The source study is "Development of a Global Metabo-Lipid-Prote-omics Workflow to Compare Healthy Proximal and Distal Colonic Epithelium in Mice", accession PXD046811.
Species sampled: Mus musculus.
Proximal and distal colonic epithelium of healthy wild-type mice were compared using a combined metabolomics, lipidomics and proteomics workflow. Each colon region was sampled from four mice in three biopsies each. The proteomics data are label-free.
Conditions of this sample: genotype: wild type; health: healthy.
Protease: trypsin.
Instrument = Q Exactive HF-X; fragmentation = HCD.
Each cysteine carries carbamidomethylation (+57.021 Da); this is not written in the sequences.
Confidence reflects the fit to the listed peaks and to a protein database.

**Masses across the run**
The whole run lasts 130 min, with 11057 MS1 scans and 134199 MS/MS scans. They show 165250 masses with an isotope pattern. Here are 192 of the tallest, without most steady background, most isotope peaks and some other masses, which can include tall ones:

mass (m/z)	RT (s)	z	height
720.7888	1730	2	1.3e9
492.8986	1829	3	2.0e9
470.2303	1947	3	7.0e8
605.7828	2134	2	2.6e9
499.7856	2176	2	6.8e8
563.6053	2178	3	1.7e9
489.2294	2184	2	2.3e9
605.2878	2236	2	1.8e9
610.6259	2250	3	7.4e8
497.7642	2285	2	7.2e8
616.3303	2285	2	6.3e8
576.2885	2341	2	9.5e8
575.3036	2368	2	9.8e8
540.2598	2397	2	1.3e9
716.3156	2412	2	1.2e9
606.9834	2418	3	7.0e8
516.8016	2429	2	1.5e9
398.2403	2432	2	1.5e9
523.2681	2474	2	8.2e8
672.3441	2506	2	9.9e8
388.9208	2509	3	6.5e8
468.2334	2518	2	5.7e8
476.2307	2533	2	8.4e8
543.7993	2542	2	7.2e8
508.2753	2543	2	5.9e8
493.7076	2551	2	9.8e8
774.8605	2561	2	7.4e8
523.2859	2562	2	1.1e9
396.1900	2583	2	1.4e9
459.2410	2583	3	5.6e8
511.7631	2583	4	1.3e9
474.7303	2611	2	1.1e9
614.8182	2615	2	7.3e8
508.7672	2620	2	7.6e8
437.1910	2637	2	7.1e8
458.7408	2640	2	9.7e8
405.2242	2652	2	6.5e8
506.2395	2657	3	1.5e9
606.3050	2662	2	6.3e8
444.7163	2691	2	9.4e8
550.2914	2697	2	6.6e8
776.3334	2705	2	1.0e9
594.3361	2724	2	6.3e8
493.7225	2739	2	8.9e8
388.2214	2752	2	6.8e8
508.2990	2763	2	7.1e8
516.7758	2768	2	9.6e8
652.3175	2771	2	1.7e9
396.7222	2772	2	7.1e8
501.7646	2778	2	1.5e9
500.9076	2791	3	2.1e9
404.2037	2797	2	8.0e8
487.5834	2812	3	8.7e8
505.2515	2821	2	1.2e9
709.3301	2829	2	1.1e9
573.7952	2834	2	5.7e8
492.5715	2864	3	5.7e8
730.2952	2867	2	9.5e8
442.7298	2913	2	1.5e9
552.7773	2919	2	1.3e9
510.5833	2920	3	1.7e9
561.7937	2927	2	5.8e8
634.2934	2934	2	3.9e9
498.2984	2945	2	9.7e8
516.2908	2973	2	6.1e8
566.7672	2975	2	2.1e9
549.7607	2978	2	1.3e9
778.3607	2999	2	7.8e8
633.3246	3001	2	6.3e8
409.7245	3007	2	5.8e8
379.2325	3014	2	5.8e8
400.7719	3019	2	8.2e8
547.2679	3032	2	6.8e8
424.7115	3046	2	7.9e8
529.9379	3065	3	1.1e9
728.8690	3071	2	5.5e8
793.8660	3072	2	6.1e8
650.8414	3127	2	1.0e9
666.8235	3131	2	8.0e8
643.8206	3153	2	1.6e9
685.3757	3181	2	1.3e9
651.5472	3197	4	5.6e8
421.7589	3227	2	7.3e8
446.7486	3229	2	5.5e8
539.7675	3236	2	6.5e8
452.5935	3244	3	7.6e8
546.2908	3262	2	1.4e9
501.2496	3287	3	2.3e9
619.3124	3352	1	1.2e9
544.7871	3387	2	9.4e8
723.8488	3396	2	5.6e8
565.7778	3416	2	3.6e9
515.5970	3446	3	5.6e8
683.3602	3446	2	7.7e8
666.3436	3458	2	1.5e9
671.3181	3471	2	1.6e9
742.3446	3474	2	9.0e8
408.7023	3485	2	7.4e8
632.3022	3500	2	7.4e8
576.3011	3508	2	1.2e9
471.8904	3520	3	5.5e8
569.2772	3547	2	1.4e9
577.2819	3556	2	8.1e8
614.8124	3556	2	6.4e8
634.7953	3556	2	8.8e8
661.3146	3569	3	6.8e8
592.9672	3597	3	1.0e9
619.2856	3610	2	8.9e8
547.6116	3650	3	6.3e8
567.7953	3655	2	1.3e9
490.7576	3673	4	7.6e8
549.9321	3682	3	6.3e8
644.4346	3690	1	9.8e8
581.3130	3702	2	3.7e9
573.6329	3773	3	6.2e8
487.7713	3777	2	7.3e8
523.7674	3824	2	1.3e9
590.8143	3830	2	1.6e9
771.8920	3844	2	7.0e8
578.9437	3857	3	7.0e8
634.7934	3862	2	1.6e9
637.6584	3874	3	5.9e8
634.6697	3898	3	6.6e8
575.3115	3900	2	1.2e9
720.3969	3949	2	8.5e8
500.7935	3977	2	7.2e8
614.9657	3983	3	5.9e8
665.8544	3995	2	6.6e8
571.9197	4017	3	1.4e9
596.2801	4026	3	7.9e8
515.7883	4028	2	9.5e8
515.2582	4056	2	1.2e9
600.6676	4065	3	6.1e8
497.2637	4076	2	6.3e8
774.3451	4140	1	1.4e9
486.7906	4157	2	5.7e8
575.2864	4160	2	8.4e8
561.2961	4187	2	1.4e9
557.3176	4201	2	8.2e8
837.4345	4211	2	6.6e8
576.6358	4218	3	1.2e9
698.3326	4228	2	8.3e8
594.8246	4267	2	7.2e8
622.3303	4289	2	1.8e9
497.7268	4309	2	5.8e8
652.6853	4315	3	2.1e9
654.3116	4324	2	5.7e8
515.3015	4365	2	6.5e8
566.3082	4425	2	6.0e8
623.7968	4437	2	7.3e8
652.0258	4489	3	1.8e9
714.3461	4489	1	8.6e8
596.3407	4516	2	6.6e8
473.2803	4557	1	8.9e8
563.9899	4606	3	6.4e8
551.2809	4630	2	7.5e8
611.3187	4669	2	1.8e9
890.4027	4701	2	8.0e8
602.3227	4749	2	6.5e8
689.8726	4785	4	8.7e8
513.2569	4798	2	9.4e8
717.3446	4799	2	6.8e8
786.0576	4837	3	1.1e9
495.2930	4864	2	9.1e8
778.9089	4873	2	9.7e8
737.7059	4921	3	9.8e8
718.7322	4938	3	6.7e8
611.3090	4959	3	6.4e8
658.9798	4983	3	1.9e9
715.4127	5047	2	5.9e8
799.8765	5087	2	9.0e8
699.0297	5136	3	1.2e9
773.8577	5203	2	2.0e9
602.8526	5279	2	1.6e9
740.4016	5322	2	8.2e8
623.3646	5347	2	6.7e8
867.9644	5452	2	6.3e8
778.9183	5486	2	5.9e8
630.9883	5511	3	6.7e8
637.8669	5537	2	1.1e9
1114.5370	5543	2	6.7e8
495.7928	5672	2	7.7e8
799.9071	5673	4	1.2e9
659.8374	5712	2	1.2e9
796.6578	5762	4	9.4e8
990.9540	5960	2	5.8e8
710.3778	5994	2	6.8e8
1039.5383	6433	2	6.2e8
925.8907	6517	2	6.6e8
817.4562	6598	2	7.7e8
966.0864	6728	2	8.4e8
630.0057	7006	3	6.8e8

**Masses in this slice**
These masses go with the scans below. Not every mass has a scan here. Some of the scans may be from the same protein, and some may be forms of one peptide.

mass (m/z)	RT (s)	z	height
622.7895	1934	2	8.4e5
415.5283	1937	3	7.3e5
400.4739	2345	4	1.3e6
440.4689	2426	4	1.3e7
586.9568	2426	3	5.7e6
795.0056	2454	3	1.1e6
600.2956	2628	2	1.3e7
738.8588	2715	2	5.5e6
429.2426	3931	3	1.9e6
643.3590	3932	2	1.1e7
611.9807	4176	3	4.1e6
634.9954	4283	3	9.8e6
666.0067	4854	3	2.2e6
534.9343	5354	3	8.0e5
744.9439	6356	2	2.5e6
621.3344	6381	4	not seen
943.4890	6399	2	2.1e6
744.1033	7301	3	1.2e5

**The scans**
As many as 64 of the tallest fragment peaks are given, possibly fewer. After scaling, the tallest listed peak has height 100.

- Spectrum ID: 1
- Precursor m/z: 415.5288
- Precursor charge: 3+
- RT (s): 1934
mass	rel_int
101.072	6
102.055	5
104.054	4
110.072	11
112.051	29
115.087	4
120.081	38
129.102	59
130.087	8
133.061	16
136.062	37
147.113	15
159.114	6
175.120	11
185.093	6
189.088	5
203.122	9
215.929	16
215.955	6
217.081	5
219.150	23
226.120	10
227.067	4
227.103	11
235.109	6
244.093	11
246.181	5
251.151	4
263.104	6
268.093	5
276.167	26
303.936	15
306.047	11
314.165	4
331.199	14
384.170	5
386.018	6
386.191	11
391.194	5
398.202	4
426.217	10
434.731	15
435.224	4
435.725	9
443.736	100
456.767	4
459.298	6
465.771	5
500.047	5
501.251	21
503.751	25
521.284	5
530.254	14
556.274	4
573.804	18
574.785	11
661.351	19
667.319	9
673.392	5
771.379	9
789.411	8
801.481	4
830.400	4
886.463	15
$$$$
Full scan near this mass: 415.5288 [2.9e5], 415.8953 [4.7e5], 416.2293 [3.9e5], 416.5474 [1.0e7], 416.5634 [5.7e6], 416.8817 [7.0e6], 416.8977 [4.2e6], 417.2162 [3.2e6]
ID: DQMVGSHVDTR
Chance of being right: 0.99
From: KN motif and ankyrin repeat domains 1 (Kank1, E9Q238)
Fragment ions: {"y1": 175.120, "y2": 276.167, "y3": 391.194, "y5^2+": 314.165, "y7": 771.379, "y7^2+": 386.191, "y8^2+": 435.725, "y9^2+": 501.251, "b2": 244.093, "y10-H2O^2+": 556.274, "b2-NH3": 227.067, "imm Q": 101.072, "imm M": 104.054, "imm H": 110.072}

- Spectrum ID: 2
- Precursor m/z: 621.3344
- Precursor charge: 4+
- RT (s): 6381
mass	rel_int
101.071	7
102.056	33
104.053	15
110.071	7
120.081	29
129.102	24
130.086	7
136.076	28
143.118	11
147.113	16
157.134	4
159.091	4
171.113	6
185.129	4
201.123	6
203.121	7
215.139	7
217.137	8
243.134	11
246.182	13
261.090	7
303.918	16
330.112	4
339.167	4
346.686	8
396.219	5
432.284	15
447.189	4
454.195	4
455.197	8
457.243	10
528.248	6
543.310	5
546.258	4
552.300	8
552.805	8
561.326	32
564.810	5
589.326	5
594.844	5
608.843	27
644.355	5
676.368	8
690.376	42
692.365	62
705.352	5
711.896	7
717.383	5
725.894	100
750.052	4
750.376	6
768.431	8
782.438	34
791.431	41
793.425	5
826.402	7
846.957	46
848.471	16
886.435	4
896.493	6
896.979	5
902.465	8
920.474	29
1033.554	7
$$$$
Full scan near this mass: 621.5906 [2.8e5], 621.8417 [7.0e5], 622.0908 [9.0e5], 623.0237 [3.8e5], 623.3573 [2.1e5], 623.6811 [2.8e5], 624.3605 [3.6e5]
ID: unknown

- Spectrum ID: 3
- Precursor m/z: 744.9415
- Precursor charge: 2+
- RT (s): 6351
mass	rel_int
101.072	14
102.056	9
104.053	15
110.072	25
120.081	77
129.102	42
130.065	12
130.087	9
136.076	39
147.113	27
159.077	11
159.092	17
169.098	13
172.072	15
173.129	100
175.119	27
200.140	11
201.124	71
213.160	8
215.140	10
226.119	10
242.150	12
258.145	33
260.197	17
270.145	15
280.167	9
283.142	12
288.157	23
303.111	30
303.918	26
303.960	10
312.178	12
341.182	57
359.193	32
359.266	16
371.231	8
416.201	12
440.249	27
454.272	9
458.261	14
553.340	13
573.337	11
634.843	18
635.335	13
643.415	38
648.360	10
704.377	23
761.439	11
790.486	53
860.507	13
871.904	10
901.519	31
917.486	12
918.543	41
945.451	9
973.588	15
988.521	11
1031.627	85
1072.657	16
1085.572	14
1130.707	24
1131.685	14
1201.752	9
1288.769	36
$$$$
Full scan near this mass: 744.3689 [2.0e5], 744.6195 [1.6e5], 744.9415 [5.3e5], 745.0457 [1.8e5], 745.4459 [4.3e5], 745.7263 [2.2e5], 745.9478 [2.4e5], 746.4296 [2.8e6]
ID: TVSAVLQFGNIVLK
Chance of being right: 0.99
From: Myosin-14 (Myh14, Q6URW6)
Fragment ions: {"y1": 147.113, "y2": 260.197, "y3": 359.266, "y6": 643.415, "y7": 790.486, "y8": 918.543, "y9": 1031.627, "y12": 1288.769, "b2": 201.124, "b3": 288.157, "b4": 359.193, "b5": 458.261, "y1-H2O": 129.102, "y1-NH3": 130.087, "y8-NH3": 901.519, "b3-H2O": 270.145, "b4-H2O": 341.182, "b5-H2O": 440.249, "b6-H2O": 553.340, "a2": 173.129, "int. SA": 159.077, "int. GN": 172.072, "int. VL": 213.160, "int. LQ": 242.150, "int. VSA": 258.145, "int. SAVL": 371.231, "imm Q": 101.072, "imm F": 120.081}
Probably mixed in: GHNCPKPVLNFYEANFPANVMDVIAR (4+), giving y1 175.119, y5 573.337, y6 704.377, y8 917.486, y9 988.521

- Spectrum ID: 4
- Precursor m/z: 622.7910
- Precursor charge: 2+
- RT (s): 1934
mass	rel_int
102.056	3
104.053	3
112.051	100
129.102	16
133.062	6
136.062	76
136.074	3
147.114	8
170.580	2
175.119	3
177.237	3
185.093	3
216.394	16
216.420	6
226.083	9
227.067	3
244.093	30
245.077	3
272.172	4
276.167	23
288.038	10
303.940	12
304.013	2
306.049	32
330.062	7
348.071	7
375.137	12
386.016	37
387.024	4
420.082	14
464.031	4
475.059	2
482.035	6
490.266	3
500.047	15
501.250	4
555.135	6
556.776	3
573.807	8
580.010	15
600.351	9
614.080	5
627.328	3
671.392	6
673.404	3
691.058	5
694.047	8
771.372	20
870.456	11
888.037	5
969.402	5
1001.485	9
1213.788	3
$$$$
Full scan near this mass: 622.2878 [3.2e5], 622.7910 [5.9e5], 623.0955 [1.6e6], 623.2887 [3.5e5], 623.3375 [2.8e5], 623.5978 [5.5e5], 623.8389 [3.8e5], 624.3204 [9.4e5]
The same neutral mass as scan 1, in a different charge state and at about the same time. The peaks in common include that scan's b2, y1, y2, y7 and y9^2+.
ID: DQMVGSHVDTR
Chance of being right: 0.99
From: KN motif and ankyrin repeat domains 1 (Kank1, E9Q238)
Fragment ions: {"y1": 175.119, "y2": 276.167, "y4": 490.266, "y5": 627.328, "y7": 771.372, "y8": 870.456, "y9": 1001.485, "y9^2+": 501.250, "b2": 244.093, "b3": 375.137, "b9": 969.402, "b2-H2O": 226.083, "b2-NH3": 227.067, "imm M": 104.053}

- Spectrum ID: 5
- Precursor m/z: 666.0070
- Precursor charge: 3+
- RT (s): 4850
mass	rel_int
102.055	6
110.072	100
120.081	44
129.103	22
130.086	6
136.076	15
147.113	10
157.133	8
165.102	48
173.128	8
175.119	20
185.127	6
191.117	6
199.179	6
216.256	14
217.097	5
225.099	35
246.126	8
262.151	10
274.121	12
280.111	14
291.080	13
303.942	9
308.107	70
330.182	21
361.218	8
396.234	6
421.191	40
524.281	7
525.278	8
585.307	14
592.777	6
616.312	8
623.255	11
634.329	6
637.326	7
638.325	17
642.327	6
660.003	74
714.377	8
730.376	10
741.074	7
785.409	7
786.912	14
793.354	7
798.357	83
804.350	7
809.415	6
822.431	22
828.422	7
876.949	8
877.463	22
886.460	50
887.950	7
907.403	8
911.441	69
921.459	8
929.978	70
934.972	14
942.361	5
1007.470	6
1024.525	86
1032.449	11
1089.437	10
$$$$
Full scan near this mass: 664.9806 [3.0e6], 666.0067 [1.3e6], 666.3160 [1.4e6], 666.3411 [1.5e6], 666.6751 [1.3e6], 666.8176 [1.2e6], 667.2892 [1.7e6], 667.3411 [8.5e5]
ID: HSQALVEMAEQLEQARR
Chance of being right: 0.99
From: Myosin-14 (Myh14, Q6URW6)
Fragment ions: {"y1": 175.119, "y5^2+": 330.182, "y10^2+": 616.312, "y12^2+": 730.376, "y13^2+": 786.912, "y14^2+": 822.431, "y15^2+": 886.460, "y16^2+": 929.978, "b2": 225.099, "y5-NH3": 642.327, "y15-H2O^2+": 877.463, "y16-NH3^2+": 921.459, "precursor-H2O^3+": 660.003, "int. AL-CO": 157.133, "int. AL": 185.127, "imm E": 102.055, "imm H": 110.072}
Probably mixed in: FCLICNYVSR (2+), giving y2 262.151, b2 308.107, y3 361.218, b3 421.191, y4 524.281, y5 638.325, y6 798.357, y7 911.441, y8 1024.525

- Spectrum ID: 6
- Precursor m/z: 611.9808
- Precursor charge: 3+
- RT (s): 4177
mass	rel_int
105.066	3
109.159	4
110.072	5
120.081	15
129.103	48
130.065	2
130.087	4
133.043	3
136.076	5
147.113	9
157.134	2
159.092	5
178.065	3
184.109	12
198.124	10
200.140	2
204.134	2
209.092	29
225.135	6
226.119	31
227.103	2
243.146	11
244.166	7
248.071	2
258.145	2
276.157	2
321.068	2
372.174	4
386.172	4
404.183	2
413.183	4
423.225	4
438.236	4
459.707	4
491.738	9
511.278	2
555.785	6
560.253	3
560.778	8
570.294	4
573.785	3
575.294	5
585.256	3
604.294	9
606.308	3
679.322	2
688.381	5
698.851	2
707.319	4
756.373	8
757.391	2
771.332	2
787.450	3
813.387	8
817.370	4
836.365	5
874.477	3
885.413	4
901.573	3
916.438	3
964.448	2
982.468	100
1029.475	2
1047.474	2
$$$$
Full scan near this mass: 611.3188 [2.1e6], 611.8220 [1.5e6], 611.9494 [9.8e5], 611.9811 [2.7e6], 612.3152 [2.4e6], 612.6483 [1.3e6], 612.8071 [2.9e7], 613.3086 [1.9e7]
ID: NLRDQADFSVLHYAGK
Chance of being right: 0.99
From: Myosin-14 (Myh14, Q6URW6)
Fragment ions: {"y1": 147.113, "y2": 204.134, "y4": 438.236, "y5": 575.294, "y6": 688.381, "y7": 787.450, "y8": 874.477, "y9^2+": 511.278, "b7": 813.387, "b9": 1047.474, "b10^2+": 573.785, "b12^2+": 698.851, "y1-H2O": 129.103, "y1-NH3": 130.087, "y3-NH3": 258.145, "b3-NH3^2+": 184.109, "b9-H2O": 1029.475, "a2": 200.140, "precursor-NH3^3+": 606.308, "imm H": 110.072, "imm F": 120.081, "imm Y": 136.076}
Probably mixed in: NKPEWFFEK (2+), giving b2 243.146, y2 276.157, y3 423.225, y4 570.294, y5 756.373, y6 885.413, y7 982.468

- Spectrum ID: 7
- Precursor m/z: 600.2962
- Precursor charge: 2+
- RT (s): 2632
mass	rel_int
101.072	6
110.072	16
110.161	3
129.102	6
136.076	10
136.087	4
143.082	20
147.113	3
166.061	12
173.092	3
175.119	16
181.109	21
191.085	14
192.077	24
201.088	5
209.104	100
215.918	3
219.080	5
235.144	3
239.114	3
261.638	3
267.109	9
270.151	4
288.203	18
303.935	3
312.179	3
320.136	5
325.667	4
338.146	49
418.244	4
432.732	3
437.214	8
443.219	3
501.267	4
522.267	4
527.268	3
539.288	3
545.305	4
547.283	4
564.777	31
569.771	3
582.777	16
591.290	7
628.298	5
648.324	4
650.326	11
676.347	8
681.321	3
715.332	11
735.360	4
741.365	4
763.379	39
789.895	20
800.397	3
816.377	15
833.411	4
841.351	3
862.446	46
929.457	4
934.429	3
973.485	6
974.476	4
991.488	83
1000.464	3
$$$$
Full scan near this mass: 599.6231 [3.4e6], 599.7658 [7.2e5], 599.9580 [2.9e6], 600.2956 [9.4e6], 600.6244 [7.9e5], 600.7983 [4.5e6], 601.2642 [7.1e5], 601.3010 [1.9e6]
ID: AHEVSMQELR
Chance of being right: 0.99
From: Myosin-14 (Myh14, Q6URW6)
Fragment ions: {"y1": 175.119, "y2": 288.203, "y4": 545.305, "y5": 676.347, "y6": 763.379, "y7": 862.446, "y8": 991.488, "y9^2+": 564.777, "b2": 209.104, "b3": 338.146, "b4": 437.214, "y8-H2O": 973.485, "b3-H2O": 320.136, "a2": 181.109, "precursor-H2O^2+": 591.290, "int. SM-CO": 191.085, "int. SM": 219.080, "int. HE-CO": 239.114, "int. HE": 267.109, "imm Q": 101.072, "imm H": 110.072}

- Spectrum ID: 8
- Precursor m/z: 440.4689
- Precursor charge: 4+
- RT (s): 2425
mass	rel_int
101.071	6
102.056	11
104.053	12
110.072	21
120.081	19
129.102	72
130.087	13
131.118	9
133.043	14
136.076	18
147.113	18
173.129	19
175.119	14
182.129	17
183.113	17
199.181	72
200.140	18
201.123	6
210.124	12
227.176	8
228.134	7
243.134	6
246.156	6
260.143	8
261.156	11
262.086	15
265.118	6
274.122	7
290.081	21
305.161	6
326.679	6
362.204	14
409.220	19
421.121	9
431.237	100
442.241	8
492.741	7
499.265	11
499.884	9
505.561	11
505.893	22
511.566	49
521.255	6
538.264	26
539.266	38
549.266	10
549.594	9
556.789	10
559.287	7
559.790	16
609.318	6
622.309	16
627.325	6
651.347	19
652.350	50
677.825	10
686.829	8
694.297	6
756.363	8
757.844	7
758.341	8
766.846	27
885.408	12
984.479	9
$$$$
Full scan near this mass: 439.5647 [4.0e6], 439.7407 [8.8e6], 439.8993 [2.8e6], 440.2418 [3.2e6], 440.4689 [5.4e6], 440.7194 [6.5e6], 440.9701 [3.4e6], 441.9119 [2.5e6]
ID: LICEMKVEEQHTNK
Chance of being right: 0.99
From: Acyl-coenzyme A thioesterase 13 (Acot13, Q9CQR4)
Fragment ions: {"y1": 147.113, "y2": 261.156, "y3": 362.204, "y4": 499.265, "y5": 627.325, "y6": 756.363, "y7": 885.408, "y8": 984.479, "y8^2+": 492.741, "y9^2+": 556.789, "y10^2+": 622.309, "y11^2+": 686.829, "y12^2+": 766.846, "y12^3+": 511.566, "y13^3+": 549.266, "b2": 227.176, "y1-H2O": 129.102, "y1-NH3": 130.087, "y5-H2O^2+": 305.161, "y11-H2O^2+": 677.825, "y12-H2O^2+": 757.844, "a2": 199.181, "int. CEM": 421.121, "imm Q": 101.071, "imm E": 102.056, "imm M": 104.053, "imm H": 110.072, "imm C(cam)": 133.043, "y12-H2O^2+ isotope": 758.341}

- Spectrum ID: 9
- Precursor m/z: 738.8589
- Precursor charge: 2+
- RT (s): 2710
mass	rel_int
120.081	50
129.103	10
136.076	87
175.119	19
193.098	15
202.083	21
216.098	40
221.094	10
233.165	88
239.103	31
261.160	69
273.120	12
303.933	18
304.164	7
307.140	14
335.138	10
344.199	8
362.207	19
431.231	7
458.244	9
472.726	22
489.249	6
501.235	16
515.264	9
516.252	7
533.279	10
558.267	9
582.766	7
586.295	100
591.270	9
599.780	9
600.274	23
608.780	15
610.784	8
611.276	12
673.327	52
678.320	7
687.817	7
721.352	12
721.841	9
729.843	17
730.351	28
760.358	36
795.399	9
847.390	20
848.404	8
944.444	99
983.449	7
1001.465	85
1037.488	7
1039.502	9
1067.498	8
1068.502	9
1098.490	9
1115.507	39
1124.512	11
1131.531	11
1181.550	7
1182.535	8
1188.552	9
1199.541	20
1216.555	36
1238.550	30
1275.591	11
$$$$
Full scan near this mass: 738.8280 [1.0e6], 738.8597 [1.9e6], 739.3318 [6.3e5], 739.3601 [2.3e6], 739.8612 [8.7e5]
ID: FLTNGPSSSPGQER
Chance of being right: 0.99
From: Myosin-14 (Myh14, Q6URW6)
Fragment ions: {"y1": 175.119, "y2": 304.164, "y5": 586.295, "y6": 673.327, "y7": 760.358, "y8": 847.390, "y9": 944.444, "y9^2+": 472.726, "y10": 1001.465, "y10^2+": 501.235, "y11": 1115.507, "y12": 1216.555, "y12^2+": 608.780, "b2": 261.160, "b3": 362.207, "y10-H2O": 983.449, "y11-NH3": 1098.490, "y12-H2O^2+": 599.780, "y12-NH3^2+": 600.274, "b3-H2O": 344.199, "b4-H2O": 458.244, "b5-H2O": 515.264, "a2": 233.165, "precursor-NH3^2+": 730.351, "int. TN": 216.098, "int. TNG": 273.120, "imm F": 120.081}

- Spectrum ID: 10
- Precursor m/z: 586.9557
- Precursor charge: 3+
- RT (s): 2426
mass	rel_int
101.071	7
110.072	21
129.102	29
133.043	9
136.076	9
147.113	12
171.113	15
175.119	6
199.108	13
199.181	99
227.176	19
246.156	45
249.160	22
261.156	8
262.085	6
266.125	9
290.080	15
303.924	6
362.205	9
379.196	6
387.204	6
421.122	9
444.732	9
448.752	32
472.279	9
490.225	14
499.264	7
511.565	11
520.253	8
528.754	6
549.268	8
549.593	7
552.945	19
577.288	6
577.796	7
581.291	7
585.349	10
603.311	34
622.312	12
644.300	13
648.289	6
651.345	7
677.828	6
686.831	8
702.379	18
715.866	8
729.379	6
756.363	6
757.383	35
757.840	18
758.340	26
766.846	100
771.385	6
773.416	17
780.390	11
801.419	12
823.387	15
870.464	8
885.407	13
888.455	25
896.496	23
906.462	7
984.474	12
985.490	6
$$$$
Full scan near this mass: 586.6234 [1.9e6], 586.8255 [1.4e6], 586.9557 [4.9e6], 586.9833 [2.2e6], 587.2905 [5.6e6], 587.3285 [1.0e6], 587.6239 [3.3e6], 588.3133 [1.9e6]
Same neutral mass as scan 8, in a different charge state and at about the same time. Shared peaks include that scan's y4, y6, y7, y8, y10^2+, y11^2+, y12^2+ and y12^3+.
ID: LICEMKVEEQHTNK
Chance of being right: 0.99
From: Acyl-coenzyme A thioesterase 13 (Acot13, Q9CQR4)
Fragment ions: {"y1": 147.113, "y2": 261.156, "y3": 362.205, "y4": 499.264, "y6": 756.363, "y7": 885.407, "y8": 984.474, "y10^2+": 622.312, "y11^2+": 686.831, "y12^2+": 766.846, "y12^3+": 511.565, "y13^2+": 823.387, "b2": 227.176, "b3": 387.204, "y1-H2O": 129.102, "y11-H2O^2+": 677.828, "y12-H2O^2+": 757.840, "y12-NH3^2+": 758.340, "b8-H2O": 985.490, "a2": 199.181, "int. CE-CO": 262.085, "int. QH": 266.125, "int. CE": 290.080, "int. CEM": 421.122, "imm Q": 101.071, "imm H": 110.072, "imm C(cam)": 133.043}

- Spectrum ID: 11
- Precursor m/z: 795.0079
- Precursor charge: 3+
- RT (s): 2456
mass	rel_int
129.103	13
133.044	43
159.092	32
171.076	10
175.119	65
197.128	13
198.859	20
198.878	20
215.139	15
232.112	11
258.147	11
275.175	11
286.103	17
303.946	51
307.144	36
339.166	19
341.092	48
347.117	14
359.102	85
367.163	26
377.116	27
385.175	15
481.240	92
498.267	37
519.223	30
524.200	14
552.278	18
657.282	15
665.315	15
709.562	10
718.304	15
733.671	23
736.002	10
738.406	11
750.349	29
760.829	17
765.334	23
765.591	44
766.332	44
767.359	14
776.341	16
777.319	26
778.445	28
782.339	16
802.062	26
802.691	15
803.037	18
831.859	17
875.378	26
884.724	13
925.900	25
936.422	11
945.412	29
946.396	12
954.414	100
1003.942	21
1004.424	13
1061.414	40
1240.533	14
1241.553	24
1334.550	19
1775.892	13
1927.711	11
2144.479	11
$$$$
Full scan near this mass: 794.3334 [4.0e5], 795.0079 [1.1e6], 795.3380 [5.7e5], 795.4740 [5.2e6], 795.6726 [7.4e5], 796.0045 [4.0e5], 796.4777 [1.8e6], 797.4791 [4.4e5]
ID: ESCVGTSVQTSSVGTSCHPDCK
Chance of being right: 0.99
From: KN motif and ankyrin repeat domains 1 (Kank1, E9Q238)
Fragment ions: {"y2": 307.144, "y4": 519.223, "y9": 1061.414, "y12": 1334.550, "y13^2+": 718.304, "y14^2+": 782.339, "y15^2+": 831.859, "y16^2+": 875.378, "y17^2+": 925.900, "y18^2+": 954.414, "y19^2+": 1003.942, "b3": 377.116, "y1-H2O": 129.103, "y18-H2O^2+": 945.412, "b3-H2O": 359.102, "int. VGT": 258.147, "imm C(cam)": 133.044}

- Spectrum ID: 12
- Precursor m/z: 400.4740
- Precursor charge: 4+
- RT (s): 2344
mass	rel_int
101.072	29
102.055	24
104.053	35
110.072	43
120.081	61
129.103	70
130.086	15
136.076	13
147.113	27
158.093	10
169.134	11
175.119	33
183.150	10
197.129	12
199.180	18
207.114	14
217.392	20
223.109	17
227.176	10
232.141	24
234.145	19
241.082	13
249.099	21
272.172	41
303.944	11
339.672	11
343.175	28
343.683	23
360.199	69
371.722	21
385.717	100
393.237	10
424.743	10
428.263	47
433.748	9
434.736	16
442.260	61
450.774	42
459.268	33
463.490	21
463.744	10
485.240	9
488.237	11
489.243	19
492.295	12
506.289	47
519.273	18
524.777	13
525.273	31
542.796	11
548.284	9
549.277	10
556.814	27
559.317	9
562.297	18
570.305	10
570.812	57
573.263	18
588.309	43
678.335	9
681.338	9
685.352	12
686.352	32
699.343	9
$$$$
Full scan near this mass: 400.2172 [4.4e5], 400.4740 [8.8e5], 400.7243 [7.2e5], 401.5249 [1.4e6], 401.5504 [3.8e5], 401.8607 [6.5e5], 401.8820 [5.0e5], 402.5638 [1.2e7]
ID: RRLESQLQEVQGR
Chance of being right: 0.99
From: Myosin-14 (Myh14, Q6URW6)
Fragment ions: {"y1": 175.119, "y2": 232.141, "y3": 360.199, "y4": 459.268, "y5": 588.309, "b6^2+": 385.717, "b7^2+": 442.260, "b8^2+": 506.289, "b9^2+": 570.812, "y1-NH3": 158.093, "y3-NH3": 343.175, "y5-H2O": 570.305, "y6-NH3": 699.343, "b7-NH3^2+": 433.748, "b9-NH3^2+": 562.297, "int. QEVQ": 485.240, "imm Q": 101.072, "imm E": 102.055}

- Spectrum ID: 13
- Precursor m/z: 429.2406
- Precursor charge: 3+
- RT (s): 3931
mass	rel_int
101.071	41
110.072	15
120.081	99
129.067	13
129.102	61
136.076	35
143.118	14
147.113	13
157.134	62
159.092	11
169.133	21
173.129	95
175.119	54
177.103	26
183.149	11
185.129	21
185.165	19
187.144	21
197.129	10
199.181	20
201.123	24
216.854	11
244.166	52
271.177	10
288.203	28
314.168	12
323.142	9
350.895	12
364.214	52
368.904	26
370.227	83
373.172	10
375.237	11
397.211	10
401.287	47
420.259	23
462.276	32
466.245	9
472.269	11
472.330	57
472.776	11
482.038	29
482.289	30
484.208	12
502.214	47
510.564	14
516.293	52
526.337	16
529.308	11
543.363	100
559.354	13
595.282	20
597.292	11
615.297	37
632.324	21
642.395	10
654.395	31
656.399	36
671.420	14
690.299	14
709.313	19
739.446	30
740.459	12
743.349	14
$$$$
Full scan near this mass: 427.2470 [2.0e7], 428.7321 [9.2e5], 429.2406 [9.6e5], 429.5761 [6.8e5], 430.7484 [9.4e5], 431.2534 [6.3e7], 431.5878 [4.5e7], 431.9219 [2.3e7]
ID: KEDELQAALLR
Chance of being right: 0.99
From: Myosin-14 (Myh14, Q6URW6)
Fragment ions: {"y1": 175.119, "y2": 288.203, "y3": 401.287, "y5": 543.363, "y6": 671.420, "b3": 373.172, "b4": 502.214, "b5": 615.297, "y2-NH3": 271.177, "y5-NH3": 526.337, "y6-NH3": 654.395, "b4-H2O": 484.208, "b5-H2O": 597.292, "imm Q": 101.071}

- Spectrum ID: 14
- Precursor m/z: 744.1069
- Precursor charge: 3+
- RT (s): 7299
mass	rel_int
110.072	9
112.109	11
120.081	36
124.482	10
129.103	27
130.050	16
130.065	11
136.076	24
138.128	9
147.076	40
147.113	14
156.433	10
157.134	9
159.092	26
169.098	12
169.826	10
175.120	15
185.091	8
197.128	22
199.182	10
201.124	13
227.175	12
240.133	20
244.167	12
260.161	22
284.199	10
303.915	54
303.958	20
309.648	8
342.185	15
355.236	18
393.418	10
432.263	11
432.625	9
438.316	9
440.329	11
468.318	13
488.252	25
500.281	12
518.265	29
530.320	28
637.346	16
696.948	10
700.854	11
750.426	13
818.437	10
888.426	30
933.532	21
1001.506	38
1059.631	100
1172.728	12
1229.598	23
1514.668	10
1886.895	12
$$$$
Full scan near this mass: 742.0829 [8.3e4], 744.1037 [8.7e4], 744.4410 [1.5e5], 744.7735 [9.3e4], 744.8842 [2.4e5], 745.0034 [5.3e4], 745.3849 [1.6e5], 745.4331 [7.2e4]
ID: WTTTTLGLLAIPVIIHPIDR
Chance of being right: 0.90
From: Mitochondrial fission process protein 1 (Mtfp1, Q9CRB8)
Fragment ions: {"y1": 175.120, "y4": 500.281, "y5": 637.346, "y6": 750.426, "y7^2+": 432.263, "y9": 1059.631, "y9^2+": 530.320, "y10": 1172.728, "int. LGL": 284.199, "int. GLLA": 355.236, "imm H": 110.072, "imm W": 159.092}

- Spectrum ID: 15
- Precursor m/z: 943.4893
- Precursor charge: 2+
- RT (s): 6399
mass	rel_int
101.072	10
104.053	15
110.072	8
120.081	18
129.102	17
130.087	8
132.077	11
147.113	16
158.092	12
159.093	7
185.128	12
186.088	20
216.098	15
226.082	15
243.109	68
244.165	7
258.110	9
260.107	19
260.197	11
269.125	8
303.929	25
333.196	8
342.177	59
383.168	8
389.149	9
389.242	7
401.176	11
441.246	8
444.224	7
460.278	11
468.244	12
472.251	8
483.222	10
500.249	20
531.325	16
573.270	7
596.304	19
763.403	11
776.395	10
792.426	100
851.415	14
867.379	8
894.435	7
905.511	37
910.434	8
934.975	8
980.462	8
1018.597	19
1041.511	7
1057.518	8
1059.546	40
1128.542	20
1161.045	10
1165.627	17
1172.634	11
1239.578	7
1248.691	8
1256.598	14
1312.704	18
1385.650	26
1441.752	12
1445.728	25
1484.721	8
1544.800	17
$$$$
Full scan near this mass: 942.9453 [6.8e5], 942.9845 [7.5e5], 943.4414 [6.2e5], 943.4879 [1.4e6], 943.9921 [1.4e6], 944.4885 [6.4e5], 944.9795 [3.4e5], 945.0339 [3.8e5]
ID: NQVVGSELPMNWWVVK
Chance of being right: 0.90
Also possible: LAMQEFM[+15.9949]ILPVGASSFK at M+1 0.05
Another sequence also explains some of the peaks.
From: KN motif and ankyrin repeat domains 1 (Kank1, E9Q238)
Fragment ions (best match): {"y1": 147.113, "y4": 531.325, "y8": 1059.546, "y9": 1172.634, "y12": 1445.728, "y13": 1544.800, "b2": 243.109, "b3": 342.177, "b4": 441.246, "y1-H2O": 129.102, "y1-NH3": 130.087, "b2-NH3": 226.082, "precursor-NH3^2+": 934.975, "imm Q": 101.072, "imm M": 104.053, "imm W": 159.093}
Probably mixed in: NATNVEQSFMTMAAEIK (2+), giving b2 186.088, y2 260.197, y3 389.242, b4 401.176, y4 460.278, b5 500.249, y7 763.403, y9 1041.511, y10 1128.542, y11 1256.598, y12 1385.650, y13 1484.721

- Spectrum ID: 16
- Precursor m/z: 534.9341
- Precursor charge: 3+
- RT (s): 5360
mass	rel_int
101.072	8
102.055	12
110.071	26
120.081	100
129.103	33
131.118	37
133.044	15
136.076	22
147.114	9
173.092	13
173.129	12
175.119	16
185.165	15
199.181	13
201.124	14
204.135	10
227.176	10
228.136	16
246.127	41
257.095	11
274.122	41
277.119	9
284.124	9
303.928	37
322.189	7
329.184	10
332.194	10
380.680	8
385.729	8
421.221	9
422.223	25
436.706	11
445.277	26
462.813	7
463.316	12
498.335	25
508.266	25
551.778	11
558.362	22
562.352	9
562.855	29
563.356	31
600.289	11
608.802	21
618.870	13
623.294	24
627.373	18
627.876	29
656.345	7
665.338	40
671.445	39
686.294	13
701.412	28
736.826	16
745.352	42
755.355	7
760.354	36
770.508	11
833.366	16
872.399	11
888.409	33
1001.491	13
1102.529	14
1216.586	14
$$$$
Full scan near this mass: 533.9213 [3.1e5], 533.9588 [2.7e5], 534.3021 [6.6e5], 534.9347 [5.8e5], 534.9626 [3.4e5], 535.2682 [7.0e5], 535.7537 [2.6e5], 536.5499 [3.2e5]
ID: ICLNTLQHDWFR
Chance of being right: 0.99
From: KN motif and ankyrin repeat domains 1 (Kank1, E9Q238)
Fragment ions: {"y1": 175.119, "y2": 322.189, "y3": 508.266, "y4": 623.294, "y5": 760.354, "y5^2+": 380.680, "y6": 888.409, "y7": 1001.491, "y8": 1102.529, "y8^2+": 551.778, "y9": 1216.586, "y9^2+": 608.802, "y10^2+": 665.338, "y11^2+": 745.352, "b2": 274.122, "y9-NH3^2+": 600.289, "a2": 246.127, "int. LN": 228.136, "int. LNT": 329.184, "imm Q": 101.072, "imm H": 110.071, "imm F": 120.081, "imm C(cam)": 133.044}

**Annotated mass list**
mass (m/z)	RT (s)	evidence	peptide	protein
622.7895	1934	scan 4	DQMVGSHVDTR	Kank1
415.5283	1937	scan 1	DQMVGSHVDTR	Kank1
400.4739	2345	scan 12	RRLESQLQEVQGR	Myh14
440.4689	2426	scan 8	LICEMKVEEQHTNK	Acot13
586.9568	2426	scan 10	LICEMKVEEQHTNK	Acot13
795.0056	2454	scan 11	ESCVGTSVQTSSVGTSCHPDCK	Kank1
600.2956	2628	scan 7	AHEVSMQELR	Myh14
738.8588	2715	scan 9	FLTNGPSSSPGQER	Myh14
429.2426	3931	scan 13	KEDELQAALLR	Myh14
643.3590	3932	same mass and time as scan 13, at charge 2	KEDELQAALLR	Myh14
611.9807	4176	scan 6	NLRDQADFSVLHYAGK	Myh14
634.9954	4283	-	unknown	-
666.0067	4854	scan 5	HSQALVEMAEQLEQARR	Myh14
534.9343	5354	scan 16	ICLNTLQHDWFR	Kank1
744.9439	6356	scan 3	TVSAVLQFGNIVLK	Myh14
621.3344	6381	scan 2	unknown	-
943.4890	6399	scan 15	NQVVGSELPMNWWVVK	Kank1
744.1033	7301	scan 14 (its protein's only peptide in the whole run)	WTTTTLGLLAIPVIIHPIDR	Mtfp1 (rests on one peptide)

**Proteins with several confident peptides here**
- Scans 1, 4, 11, 15 and 16: 4 peptides of KN motif and ankyrin repeat domains 1 (Kank1, E9Q238). These scans cover residues 529-577 and 1121-1132 of its 1360 residues.
- Scans 3, 5, 6, 7, 9, 12 and 13: 7 peptides of Myosin-14 (Myh14, Q6URW6). These scans cover residues 333-346, 372-385, 591-606, 1109-1119, 1210-1219, 1222-1238 and 1276-1288 of its 2000 residues.